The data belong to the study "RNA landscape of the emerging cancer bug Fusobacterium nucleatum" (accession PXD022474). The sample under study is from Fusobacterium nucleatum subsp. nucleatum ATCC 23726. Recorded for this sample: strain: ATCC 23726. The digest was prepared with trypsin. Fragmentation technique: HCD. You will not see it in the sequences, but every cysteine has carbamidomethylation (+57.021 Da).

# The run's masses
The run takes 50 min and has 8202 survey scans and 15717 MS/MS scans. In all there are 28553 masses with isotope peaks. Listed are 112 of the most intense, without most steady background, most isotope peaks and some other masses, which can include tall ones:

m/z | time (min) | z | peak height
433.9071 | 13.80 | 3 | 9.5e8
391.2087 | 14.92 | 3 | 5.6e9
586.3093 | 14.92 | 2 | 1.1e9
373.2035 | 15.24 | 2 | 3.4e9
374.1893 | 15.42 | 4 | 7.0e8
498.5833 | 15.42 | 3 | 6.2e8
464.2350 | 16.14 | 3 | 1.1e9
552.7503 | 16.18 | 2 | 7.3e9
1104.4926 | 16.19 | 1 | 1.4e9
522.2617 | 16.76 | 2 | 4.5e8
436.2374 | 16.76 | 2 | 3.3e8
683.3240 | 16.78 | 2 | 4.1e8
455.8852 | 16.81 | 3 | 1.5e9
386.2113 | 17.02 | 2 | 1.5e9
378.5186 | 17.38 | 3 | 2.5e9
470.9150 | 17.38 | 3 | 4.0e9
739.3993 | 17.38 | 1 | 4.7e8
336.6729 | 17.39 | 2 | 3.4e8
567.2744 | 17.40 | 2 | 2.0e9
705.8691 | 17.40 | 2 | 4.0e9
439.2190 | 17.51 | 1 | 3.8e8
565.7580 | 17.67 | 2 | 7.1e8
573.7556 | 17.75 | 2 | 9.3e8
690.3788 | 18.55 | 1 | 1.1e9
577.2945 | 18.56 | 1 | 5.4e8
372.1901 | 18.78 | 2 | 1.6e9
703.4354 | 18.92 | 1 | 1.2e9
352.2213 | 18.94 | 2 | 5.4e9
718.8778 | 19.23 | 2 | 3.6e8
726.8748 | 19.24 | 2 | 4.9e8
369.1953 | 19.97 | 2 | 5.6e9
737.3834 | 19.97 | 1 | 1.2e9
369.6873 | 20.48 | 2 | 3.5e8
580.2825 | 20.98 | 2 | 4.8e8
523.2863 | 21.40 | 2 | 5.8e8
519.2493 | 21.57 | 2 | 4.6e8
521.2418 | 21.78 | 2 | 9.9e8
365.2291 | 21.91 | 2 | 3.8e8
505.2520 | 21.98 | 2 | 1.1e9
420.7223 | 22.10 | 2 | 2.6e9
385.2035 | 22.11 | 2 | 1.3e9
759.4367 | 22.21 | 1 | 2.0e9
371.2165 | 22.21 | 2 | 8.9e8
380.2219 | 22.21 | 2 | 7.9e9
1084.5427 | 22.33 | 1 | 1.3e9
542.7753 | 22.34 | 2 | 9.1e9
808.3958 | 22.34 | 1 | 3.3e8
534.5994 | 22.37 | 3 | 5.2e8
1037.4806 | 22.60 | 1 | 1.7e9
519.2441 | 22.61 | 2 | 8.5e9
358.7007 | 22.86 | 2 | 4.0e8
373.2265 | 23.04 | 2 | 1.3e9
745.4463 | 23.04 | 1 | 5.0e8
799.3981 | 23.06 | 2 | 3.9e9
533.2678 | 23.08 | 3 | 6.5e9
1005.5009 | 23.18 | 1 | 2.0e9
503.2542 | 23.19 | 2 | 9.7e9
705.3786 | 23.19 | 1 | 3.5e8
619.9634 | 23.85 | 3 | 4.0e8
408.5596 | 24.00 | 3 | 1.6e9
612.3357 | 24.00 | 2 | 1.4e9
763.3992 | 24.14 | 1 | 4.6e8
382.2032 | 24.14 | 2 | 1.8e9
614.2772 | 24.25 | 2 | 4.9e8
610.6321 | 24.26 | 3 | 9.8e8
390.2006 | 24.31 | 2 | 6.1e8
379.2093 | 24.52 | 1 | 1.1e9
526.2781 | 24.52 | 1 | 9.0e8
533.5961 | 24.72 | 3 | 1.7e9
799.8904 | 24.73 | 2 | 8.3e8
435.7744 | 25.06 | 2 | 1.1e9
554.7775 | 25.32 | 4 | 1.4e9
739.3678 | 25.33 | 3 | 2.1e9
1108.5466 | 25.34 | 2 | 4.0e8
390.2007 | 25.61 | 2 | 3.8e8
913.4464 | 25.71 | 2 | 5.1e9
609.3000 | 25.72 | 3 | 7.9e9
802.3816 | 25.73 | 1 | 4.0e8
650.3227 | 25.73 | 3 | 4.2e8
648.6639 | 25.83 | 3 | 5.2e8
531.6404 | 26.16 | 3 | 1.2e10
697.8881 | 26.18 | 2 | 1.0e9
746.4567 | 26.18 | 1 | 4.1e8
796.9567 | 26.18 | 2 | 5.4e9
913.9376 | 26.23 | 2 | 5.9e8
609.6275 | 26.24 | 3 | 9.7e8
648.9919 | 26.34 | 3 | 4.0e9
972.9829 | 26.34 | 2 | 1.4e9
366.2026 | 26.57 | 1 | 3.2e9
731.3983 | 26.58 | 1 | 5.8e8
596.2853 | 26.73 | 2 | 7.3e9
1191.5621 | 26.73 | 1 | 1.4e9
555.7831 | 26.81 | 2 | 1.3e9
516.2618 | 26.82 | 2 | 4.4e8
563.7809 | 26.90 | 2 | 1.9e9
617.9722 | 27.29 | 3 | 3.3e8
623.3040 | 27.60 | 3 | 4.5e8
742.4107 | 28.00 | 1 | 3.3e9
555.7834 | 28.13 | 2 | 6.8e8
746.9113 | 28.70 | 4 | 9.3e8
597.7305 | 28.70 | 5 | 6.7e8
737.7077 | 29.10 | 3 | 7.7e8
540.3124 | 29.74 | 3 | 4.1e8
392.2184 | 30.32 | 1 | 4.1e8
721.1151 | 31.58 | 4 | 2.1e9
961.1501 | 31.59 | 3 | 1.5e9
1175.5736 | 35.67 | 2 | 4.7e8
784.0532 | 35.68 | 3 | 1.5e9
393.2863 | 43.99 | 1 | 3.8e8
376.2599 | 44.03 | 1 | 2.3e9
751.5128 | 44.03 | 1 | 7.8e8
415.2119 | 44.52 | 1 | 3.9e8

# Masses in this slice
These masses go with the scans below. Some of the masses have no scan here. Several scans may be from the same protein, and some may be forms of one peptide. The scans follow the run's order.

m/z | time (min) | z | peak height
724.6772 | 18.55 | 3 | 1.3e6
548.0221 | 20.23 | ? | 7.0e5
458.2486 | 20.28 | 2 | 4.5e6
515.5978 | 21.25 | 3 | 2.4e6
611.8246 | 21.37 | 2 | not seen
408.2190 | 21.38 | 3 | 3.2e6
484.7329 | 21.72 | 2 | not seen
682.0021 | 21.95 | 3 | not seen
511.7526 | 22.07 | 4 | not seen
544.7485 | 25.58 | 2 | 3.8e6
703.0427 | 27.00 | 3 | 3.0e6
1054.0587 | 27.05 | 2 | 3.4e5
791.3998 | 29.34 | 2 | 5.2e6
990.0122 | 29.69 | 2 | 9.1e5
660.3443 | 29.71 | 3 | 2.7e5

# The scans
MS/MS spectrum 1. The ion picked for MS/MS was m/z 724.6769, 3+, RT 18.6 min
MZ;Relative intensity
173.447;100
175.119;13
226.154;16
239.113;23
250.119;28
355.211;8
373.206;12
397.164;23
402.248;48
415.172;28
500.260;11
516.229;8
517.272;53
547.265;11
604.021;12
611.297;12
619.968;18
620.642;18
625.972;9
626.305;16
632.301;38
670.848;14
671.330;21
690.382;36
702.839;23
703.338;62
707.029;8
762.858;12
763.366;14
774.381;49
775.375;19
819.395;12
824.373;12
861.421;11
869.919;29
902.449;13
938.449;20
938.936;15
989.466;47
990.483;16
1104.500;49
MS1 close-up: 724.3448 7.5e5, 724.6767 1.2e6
Plausible peptides: none found

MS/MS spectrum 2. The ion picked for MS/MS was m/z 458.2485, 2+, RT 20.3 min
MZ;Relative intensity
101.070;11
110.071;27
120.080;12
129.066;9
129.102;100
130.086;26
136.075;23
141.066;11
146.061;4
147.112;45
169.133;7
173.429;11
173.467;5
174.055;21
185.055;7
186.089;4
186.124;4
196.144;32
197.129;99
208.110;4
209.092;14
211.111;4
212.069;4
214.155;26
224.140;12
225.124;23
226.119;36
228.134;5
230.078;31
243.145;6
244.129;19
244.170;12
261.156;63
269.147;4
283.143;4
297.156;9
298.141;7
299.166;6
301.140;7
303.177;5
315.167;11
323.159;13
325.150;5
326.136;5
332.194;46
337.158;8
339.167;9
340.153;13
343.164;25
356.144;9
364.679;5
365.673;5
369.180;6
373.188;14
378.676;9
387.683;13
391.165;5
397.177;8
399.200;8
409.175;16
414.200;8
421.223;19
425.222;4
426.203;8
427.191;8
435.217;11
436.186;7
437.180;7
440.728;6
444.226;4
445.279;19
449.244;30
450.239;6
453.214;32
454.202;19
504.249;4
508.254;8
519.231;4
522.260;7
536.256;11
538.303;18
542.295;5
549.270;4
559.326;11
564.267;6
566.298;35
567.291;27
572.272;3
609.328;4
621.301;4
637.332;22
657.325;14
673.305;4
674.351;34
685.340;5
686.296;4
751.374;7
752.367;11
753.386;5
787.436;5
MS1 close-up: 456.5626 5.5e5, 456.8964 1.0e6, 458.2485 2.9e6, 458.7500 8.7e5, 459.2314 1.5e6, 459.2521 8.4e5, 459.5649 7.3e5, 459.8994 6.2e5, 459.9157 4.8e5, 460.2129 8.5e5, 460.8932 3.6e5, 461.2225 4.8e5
Plausible peptides:
  QLDNLANK, probability 99%
Identified fragments: 101.070 a1, 129.102 y1-H2O, 130.086 y1-NH3, 147.112 y1, 214.155 a2, 224.140 b2-H2O, 225.124 b2-NH3, 243.145 y2-H2O, 244.129 y2-NH3, 261.156 y2, 315.167 y3-NH3, 332.194 y3, 339.167 b3-H2O, 340.153 b3-NH3, 343.164 int. LDN, 414.200 int. DNLA, 445.279 y4, 449.244 p-H2O^2, 453.214 b4-H2O, 454.202 b4-NH3, 542.295 y5-NH3, 559.326 y5, 566.298 b5-H2O, 567.291 b5-NH3, 637.332 b6-H2O, 657.325 y6-NH3, 674.351 y6, 751.374 b7-H2O, 752.367 b7-NH3, 787.436 y7

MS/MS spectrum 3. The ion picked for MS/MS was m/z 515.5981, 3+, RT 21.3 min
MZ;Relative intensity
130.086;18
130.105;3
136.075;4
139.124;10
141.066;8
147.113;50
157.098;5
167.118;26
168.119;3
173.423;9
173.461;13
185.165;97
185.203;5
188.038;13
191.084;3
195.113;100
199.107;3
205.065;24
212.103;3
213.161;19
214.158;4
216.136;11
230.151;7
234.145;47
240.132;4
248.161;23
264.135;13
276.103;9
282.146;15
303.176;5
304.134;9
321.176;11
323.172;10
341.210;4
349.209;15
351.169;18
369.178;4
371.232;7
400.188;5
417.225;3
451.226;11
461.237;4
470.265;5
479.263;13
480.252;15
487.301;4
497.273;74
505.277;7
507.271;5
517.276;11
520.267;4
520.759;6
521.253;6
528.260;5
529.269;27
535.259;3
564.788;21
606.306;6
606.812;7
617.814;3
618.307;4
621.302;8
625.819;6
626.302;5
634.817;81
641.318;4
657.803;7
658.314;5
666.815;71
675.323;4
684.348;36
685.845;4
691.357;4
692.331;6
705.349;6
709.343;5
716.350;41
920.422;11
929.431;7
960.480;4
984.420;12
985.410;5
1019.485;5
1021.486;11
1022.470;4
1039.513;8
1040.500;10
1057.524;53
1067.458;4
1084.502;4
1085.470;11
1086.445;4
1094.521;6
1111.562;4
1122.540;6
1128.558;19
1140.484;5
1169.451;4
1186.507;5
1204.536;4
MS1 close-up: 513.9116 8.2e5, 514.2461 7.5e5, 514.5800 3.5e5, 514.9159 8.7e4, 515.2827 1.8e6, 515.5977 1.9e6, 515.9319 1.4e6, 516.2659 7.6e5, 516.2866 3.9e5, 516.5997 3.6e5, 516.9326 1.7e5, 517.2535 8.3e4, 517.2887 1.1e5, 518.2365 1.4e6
Plausible peptides:
  IVGM[+15.9949]APYRYETTK, probability 99%
Identified fragments: 130.086 y1-NH3, 136.075 immonium Y, 147.113 y1, 185.165 a2, 213.161 b2, 230.151 y2-H2O, 248.161 y2, 276.103 int. GM[+15.9949]A, 304.134 int. VGM[+15.9949], 349.209 y3, 417.225 b4, 520.267 y8-H2O^2, 520.759 y8-NH3^2, 529.269 y8^2, 564.788 y9^2, 634.817 y11-CH4SO^2, 641.318 y5, 657.803 y11-H2O^2, 658.314 y11-NH3^2, 666.815 y11^2, 684.348 y12-CH4SO^2, 716.350 y12^2, 960.480 y7, 1039.513 y8-H2O, 1040.500 y8-NH3, 1057.524 y8, 1128.558 y9

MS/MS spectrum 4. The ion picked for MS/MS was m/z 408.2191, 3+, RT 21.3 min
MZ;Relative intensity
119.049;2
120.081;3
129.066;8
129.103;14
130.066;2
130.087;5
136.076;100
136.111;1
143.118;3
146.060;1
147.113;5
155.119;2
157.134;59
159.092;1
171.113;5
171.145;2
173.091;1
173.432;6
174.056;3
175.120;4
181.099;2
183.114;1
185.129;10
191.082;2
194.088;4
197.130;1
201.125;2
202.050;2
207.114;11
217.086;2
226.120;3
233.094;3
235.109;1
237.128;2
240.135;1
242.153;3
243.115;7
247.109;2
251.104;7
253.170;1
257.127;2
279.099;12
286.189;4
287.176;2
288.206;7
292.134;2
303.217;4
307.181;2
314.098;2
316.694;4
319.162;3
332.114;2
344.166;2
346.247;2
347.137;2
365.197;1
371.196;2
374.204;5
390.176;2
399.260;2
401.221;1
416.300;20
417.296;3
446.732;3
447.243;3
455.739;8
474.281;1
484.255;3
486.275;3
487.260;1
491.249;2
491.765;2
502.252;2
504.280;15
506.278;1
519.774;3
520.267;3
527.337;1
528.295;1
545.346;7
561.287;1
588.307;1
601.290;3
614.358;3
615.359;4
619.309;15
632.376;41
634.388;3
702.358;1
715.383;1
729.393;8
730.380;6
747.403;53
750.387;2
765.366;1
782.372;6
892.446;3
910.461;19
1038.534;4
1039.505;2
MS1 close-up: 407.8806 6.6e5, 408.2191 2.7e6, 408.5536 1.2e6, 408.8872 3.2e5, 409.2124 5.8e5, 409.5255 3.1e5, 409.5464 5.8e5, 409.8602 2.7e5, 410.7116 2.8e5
Plausible peptides:
  ALGAYDSEIRK, probability 99%
Identified fragments: 129.066 int. GA, 129.103 y1-H2O, 130.087 y1-NH3, 136.076 immonium Y, 143.118 int. LG-CO, 147.113 y1, 157.134 a2, 171.113 int. LG, 185.129 b2, 207.114 int. AY-CO, 235.109 int. AY, 242.153 b3, 251.104 int. YD-CO, 279.099 int. YD, 286.189 y2-NH3, 303.217 y2, 316.694 y5^2, 365.197 y6-H2O^2, 374.204 y6^2, 416.300 y3, 446.732 y7-H2O^2, 455.739 y7^2, 491.249 y8^2, 519.774 y9^2, 527.337 y4-H2O, 545.346 y4, 614.358 y5-H2O, 615.359 y5-NH3, 632.376 y5, 729.393 y6-H2O, 730.380 y6-NH3, 747.403 y6, 892.446 y7-H2O, 910.461 y7, 1038.534 y9

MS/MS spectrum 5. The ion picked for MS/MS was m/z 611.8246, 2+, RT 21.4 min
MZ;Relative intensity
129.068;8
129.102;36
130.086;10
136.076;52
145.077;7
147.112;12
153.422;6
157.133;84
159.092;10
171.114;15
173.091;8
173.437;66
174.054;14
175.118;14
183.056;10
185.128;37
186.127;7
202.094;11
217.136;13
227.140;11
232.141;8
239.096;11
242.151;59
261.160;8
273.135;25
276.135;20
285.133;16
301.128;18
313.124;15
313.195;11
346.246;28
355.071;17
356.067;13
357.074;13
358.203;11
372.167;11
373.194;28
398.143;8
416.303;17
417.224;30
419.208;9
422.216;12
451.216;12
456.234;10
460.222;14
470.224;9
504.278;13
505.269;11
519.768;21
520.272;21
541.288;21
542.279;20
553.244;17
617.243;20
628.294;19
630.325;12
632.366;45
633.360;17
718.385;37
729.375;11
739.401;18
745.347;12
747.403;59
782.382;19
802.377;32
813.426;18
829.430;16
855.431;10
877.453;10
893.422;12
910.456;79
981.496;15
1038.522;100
The same neutral mass as scan 4, at another charge and at about the same time. The peaks in common include scan 4's b3, y1, y3, y5, y6, y7, y9 and y9^2.
Plausible peptides:
  ALGAYDSEIRK, probability 99%
Identified fragments: 129.102 y1-H2O, 130.086 y1-NH3, 136.076 immonium Y, 147.112 y1, 157.133 a2, 185.128 b2, 242.151 b3, 416.303 y3, 519.768 y9^2, 520.272 y9^2+i, 632.366 y5, 729.375 y6-H2O, 747.403 y6, 893.422 y7-NH3, 910.456 y7, 981.496 y8, 1038.522 y9

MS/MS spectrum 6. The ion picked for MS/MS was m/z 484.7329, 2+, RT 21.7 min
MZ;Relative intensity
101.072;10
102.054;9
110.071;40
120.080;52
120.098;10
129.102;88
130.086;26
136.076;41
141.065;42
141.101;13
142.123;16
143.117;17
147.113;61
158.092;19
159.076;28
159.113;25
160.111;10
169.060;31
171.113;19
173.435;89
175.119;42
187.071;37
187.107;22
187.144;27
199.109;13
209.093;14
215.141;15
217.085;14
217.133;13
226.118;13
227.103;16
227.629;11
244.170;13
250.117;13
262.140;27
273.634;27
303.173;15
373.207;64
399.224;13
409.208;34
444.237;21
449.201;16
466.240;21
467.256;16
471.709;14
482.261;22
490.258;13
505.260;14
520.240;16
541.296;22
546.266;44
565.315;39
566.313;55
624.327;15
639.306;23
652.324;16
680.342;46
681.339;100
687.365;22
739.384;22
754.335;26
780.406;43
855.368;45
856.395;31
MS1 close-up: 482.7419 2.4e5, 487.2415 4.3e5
Plausible peptides:
  ITDTEFDK, probability 90%
Identified fragments: 102.054 immonium E, 120.080 immonium F, 129.102 y1-H2O, 130.086 y1-NH3, 147.113 y1, 187.144 a2, 215.141 b2, 262.140 y2, 409.208 y3, 520.240 y4-H2O, 639.306 y5, 754.335 y6, 855.368 y7

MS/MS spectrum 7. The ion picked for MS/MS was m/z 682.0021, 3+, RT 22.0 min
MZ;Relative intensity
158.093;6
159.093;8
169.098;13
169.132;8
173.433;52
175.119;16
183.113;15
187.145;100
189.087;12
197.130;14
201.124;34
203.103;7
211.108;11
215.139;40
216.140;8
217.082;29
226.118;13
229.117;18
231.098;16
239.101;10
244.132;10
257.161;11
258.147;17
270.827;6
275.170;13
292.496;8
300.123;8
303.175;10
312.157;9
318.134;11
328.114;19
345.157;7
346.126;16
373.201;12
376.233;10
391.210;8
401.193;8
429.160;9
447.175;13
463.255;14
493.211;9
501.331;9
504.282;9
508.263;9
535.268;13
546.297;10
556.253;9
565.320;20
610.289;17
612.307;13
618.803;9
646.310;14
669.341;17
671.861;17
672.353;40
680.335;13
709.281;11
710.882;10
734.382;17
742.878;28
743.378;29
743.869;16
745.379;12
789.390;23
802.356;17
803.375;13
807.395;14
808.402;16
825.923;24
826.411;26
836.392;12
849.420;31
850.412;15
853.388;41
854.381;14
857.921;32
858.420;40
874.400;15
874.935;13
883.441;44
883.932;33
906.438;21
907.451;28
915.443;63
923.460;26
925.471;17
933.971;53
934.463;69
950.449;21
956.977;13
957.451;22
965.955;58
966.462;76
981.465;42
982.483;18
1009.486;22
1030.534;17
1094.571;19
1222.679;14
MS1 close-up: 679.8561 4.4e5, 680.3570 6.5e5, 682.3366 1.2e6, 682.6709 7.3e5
Plausible peptides:
  ITDTEFDKIKNEM[+15.9949]STQK, probability 99%
Identified fragments: 187.145 a2, 197.130 b2-H2O, 215.139 b2, 216.140 b2+i, 257.161 y2-H2O, 258.147 y2-NH3, 275.170 y2, 312.157 b3-H2O, 328.114 int. DTE-H2O, 346.126 int. DTE, 447.175 int. TDTE, 463.255 y4, 504.282 int. FDKI, 610.289 y5, 669.341 y11^2, 710.882 y12-CH4SO^2, 742.878 y12^2, 743.378 y12^2+i, 807.395 y13^2, 825.923 y14-CH4SO^2, 849.420 y14-NH3^2, 853.388 y7, 857.921 y14^2, 858.420 y14^2+i, 883.441 y15-CH4SO^2, 906.438 y15-H2O^2, 915.443 y15^2, 950.449 b8, 957.451 y16-NH3^2, 965.955 y16^2, 966.462 y16^2+i, 981.465 y8, 1094.571 y9

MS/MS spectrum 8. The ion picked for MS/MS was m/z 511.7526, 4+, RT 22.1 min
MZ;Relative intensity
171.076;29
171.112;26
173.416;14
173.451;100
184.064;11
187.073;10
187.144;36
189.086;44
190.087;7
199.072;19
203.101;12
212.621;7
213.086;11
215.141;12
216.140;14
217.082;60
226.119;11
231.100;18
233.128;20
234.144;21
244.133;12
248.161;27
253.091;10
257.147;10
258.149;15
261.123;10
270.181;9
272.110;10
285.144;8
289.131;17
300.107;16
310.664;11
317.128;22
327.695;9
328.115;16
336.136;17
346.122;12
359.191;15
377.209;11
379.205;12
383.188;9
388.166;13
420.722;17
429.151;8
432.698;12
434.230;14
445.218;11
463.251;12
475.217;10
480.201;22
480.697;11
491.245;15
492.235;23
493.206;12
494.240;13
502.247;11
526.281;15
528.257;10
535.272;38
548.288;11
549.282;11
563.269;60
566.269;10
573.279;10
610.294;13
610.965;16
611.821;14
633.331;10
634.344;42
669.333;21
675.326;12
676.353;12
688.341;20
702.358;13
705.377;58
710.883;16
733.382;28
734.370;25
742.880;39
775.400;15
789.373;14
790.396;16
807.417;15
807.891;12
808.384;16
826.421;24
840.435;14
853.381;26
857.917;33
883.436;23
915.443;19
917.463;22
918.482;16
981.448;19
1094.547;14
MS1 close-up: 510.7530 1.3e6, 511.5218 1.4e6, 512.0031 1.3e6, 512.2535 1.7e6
Same neutral mass as scan 7, in a different charge state and at about the same time. Recurring here: that scan's y5, y7, y8, y9, y11^2, y12^2, y14^2 and y15^2.
Plausible peptides:
  ITDTEFDKIKNEM[+15.9949]STQK, probability 99%
Identified fragments: 187.144 a2, 215.141 b2, 258.149 y2-NH3, 359.191 y3-NH3, 463.251 y4, 491.245 y8^2, 610.294 y5, 611.821 y10^2, 669.333 y11^2, 734.370 y12-NH3^2, 742.880 y12^2, 789.373 y7-CH4SO, 853.381 y7, 857.917 y14^2, 883.436 y15-CH4SO^2, 915.443 y15^2, 981.448 y8, 1094.547 y9

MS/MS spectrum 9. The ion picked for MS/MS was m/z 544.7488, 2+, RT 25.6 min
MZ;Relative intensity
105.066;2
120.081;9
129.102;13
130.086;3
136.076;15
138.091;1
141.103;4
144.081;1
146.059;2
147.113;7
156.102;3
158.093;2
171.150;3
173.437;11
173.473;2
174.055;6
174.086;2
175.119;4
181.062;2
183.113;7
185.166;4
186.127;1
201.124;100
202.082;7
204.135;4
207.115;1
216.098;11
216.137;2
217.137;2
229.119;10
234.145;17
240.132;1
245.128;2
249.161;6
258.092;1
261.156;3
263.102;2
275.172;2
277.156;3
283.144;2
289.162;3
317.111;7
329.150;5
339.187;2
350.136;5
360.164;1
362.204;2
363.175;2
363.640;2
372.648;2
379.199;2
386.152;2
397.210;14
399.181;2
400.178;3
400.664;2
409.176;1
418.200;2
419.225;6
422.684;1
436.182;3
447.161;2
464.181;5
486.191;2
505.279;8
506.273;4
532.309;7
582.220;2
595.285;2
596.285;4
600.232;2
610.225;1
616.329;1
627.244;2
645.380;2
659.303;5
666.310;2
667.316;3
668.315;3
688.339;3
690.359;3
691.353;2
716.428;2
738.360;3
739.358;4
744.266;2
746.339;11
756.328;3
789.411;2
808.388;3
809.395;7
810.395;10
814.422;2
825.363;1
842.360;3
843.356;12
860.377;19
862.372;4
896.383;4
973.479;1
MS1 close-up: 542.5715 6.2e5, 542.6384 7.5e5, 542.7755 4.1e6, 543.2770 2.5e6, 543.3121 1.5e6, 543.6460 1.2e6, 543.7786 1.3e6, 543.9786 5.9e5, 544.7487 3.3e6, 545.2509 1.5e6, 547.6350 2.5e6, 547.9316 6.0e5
Plausible peptides:
  DLNSDFYSK, probability 99%
Identified fragments: 120.081 immonium F, 129.102 y1-H2O, 130.086 y1-NH3, 136.076 immonium Y, 147.113 y1, 174.086 int. NS-CO, 201.124 a2, 202.082 int. NS, 216.137 y2-H2O, 229.119 b2, 234.145 y2, 263.102 int. DF, 317.111 int. NSD, 350.136 int. SDF, 379.199 y3-H2O, 397.210 y3, 464.181 int. NSDF, 659.303 y5, 746.339 y6, 842.360 y7-H2O, 843.356 y7-NH3, 860.377 y7, 973.479 y8

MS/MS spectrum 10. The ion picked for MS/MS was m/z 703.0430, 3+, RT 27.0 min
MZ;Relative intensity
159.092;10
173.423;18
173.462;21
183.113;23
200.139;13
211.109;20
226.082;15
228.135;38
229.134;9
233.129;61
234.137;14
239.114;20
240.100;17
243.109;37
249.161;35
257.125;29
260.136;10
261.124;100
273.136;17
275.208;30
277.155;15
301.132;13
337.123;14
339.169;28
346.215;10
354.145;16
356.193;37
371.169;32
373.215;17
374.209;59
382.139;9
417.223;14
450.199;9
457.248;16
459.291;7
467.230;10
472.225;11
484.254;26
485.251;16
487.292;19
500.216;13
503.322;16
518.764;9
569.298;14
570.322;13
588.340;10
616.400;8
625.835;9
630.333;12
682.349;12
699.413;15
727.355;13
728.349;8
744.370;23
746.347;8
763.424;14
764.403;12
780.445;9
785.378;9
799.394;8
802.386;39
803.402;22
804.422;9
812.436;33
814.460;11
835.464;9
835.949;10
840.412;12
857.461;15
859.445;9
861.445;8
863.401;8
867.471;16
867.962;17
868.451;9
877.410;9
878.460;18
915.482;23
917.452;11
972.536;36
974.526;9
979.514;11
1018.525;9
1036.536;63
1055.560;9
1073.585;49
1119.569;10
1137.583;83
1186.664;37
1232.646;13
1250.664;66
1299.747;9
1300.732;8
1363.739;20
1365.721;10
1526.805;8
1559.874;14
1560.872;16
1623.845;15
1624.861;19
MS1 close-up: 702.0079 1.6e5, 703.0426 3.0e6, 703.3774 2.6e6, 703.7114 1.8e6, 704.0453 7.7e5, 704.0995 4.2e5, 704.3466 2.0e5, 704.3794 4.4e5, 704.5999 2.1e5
Plausible peptides:
  INQQPYILTGTDM[+15.9949]IEVKK, probability 99%
Identified fragments: 200.139 a2, 211.109 b2-NH3, 228.135 b2, 275.208 y2, 339.169 b3-NH3, 356.193 b3, 371.169 int. NQQ, 373.215 y6-H2O^2, 374.209 int. PYI, 467.230 b4-NH3, 484.254 b4, 487.292 int. PYIL, 503.322 y4, 518.764 y9^2, 569.298 y10^2, 588.340 int. PYILT, 616.400 y5, 625.835 y11^2, 727.355 b6-NH3, 744.370 b6, 763.424 y6, 812.436 y14^2, 840.412 b7-NH3, 857.461 b7, 861.445 y7-NH3, 867.471 y15-H2O^2, 867.962 y15-NH3^2, 878.460 y7, 972.536 y9-CH4SO, 979.514 y8, 1018.525 y9-H2O, 1036.536 y9, 1073.585 y10-CH4SO, 1119.569 y10-H2O, 1137.583 y10, 1186.664 y11-CH4SO, 1232.646 y11-H2O, 1250.664 y11, 1299.747 y12-CH4SO, 1363.739 y12, 1526.805 y13, 1559.874 y14-CH4SO, 1560.872 y14-CH4SO+i, 1623.845 y14, 1624.861 y14+i

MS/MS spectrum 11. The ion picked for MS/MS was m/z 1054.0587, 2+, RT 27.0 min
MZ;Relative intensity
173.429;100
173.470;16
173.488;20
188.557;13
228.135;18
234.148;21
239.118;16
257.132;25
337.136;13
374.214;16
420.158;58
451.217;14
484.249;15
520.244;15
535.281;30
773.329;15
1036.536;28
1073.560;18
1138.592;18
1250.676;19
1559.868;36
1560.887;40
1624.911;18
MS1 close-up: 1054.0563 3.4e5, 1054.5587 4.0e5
The same neutral mass as scan 10, at another charge and at about the same time. Shared peaks include that scan's b2, b4, y9 and y11.
Plausible peptides:
  INQQPYILTGTDM[+15.9949]IEVKK, probability 60%
Identified fragments: 228.135 b2, 484.249 b4, 1036.536 y9, 1250.676 y11, 1559.868 y14-CH4SO

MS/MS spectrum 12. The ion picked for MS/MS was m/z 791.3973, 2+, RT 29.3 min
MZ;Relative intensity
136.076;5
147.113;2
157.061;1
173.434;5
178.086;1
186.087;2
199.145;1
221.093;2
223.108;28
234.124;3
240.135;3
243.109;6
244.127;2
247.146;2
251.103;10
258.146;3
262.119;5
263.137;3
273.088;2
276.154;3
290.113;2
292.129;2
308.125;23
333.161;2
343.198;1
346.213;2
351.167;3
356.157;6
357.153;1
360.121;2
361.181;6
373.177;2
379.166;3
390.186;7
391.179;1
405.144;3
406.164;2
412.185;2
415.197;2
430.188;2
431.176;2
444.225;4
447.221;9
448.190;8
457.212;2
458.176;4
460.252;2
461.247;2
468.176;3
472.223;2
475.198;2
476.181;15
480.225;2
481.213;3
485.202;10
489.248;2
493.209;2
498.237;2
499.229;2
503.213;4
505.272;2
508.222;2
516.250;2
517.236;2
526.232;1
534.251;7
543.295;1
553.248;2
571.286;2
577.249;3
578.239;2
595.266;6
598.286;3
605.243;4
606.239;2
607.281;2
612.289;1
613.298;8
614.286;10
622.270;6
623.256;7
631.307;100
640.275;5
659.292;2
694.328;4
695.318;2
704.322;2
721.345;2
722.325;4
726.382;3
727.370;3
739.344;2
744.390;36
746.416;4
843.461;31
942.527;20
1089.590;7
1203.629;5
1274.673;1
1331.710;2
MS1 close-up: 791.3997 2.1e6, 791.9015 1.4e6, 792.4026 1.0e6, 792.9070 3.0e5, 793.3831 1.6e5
Plausible peptides:
  SYGANFVVLPSGNEK, probability 99%
Identified fragments: 136.076 immonium Y, 147.113 y1, 186.087 int. AN, 199.145 int. VV, 221.093 int. YG, 223.108 a2, 234.124 int. NF-CO, 243.109 int. GAN, 247.146 int. FV, 251.103 b2, 258.146 y2-H2O, 262.119 int. NF, 276.154 y2, 290.113 b3-H2O, 292.129 int. YGA, 308.125 b3, 346.213 int. FVV, 351.167 a4, 356.157 int. PSGN, 373.177 y3-NH3, 379.166 b4, 430.188 y4-NH3, 447.221 y4, 475.198 b5-H2O, 476.181 b5-NH3, 485.202 int. PSGNE, 493.209 b5, 516.250 y5-H2O, 534.251 y5, 613.298 y6-H2O, 614.286 y6-NH3, 622.270 b6-H2O, 623.256 b6-NH3, 631.307 y6, 640.275 b6, 722.325 b7-NH3, 726.382 y7-H2O, 727.370 y7-NH3, 739.344 b7, 744.390 y7, 843.461 y8, 942.527 y9, 1089.590 y10, 1203.629 y11, 1274.673 y12, 1331.710 y13

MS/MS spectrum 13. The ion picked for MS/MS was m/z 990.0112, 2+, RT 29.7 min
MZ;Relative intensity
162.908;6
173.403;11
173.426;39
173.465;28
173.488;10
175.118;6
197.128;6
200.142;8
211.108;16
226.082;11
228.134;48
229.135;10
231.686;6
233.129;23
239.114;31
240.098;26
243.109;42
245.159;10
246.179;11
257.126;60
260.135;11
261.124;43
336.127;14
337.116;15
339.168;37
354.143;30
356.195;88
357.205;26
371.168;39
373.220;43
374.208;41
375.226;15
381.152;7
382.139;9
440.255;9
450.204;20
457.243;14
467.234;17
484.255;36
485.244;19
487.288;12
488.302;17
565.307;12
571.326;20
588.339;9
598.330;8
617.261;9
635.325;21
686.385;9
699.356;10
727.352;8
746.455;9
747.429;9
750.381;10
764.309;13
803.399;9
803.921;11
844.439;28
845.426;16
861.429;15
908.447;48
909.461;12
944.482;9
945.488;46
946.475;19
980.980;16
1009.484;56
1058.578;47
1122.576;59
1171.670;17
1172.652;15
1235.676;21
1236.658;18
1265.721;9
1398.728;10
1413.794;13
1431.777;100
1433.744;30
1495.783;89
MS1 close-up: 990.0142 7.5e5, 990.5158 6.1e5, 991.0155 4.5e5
Compared with scan 10, the neutral mass is about 128.10 Da lighter. The peaks in common include scan 10's b2, b3 and b4. Moved by the same mass: scan 10's y4 to 375.226 (y3 here), y9 to 908.447 (y8 here), y10 to 1009.484 (y9 here), y11 to 1122.576 (y10 here), y13 to 1398.728 (y12 here).
Plausible peptides:
  INQQPYILTGTDM[+15.9949]IEVK, probability 99%
Identified fragments: 200.142 a2, 211.108 b2-NH3, 228.134 b2, 246.179 y2, 339.168 b3-NH3, 356.195 b3, 371.168 int. NQQ, 374.208 int. PYI, 375.226 y3, 467.234 b4-NH3, 484.255 b4, 588.339 int. PYILT, 727.352 b6-NH3, 750.381 y6, 803.921 y14-NH3^2, 908.447 y8, 1009.484 y9, 1058.578 y10-CH4SO, 1122.576 y10, 1171.670 y11-CH4SO, 1235.676 y11, 1398.728 y12, 1431.777 y13-CH4SO, 1495.783 y13

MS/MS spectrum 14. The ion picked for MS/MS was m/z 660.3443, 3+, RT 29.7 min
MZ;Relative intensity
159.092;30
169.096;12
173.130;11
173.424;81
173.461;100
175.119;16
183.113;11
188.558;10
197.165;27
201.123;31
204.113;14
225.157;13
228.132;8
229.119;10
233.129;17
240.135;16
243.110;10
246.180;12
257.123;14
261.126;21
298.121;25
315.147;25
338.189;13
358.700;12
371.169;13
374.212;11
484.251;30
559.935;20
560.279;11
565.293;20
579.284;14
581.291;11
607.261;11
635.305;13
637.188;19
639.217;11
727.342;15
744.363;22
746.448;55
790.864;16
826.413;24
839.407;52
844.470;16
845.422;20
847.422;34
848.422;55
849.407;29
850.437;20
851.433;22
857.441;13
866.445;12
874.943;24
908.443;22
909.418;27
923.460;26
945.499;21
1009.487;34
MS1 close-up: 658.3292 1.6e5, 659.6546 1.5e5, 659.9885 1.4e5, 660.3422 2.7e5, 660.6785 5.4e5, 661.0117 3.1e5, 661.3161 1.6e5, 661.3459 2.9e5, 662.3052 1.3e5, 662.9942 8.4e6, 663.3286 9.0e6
Same neutral mass as scan 13, in a different charge state and at about the same time. Recurring here: that scan's b2, b4, y2, y8 and y9.
Plausible peptides:
  INQQPYILTGTDM[+15.9949]IEVK, probability 90%
Identified fragments: 228.132 b2, 246.180 y2, 338.189 b3-H2O, 484.251 b4, 727.342 b6-NH3, 744.363 b6, 851.433 y7, 857.441 b7, 908.443 y8, 1009.487 y9

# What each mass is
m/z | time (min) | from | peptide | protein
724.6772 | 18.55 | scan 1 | unknown | -
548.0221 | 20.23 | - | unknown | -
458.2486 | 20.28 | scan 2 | QLDNLANK | Efflux ABC transporter, permease protein (D5RCB3)
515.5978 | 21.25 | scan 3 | IVGM[+15.9949]APYRYETTK | Efflux ABC transporter, permease protein (D5RCB3)
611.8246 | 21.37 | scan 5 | ALGAYDSEIRK | Efflux ABC transporter, permease protein (D5RCB3)
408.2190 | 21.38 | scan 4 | ALGAYDSEIRK | Efflux ABC transporter, permease protein (D5RCB3)
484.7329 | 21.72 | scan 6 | ITDTEFDK | Efflux ABC transporter, permease protein (D5RCB3)
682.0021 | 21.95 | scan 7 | ITDTEFDKIKNEM[+15.9949]STQK | Efflux ABC transporter, permease protein (D5RCB3)
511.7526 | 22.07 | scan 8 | ITDTEFDKIKNEM[+15.9949]STQK | Efflux ABC transporter, permease protein (D5RCB3)
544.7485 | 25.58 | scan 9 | DLNSDFYSK | Efflux ABC transporter, permease protein (D5RCB3)
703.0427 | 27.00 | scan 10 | INQQPYILTGTDM[+15.9949]IEVKK | Efflux ABC transporter, permease protein (D5RCB3)
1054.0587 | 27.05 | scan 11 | INQQPYILTGTDM[+15.9949]IEVKK (uncertain) | Efflux ABC transporter, permease protein (D5RCB3), if the peptide is right
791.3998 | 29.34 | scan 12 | SYGANFVVLPSGNEK | Efflux ABC transporter, permease protein (D5RCB3)
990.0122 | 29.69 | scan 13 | INQQPYILTGTDM[+15.9949]IEVK | Efflux ABC transporter, permease protein (D5RCB3)
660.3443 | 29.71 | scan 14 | INQQPYILTGTDM[+15.9949]IEVK | Efflux ABC transporter, permease protein (D5RCB3)

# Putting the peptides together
- Scans 2, 3, 4, 5, 6, 7, 8, 9, 10, 12, 13 and 14: 9 peptides of Efflux ABC transporter, permease protein (HMPREF0397_0848, D5RCB3). These scans cover residues 56-118, 183-191, 239-246 and 312-322 of its 400 residues. Scan 11 may belong here too.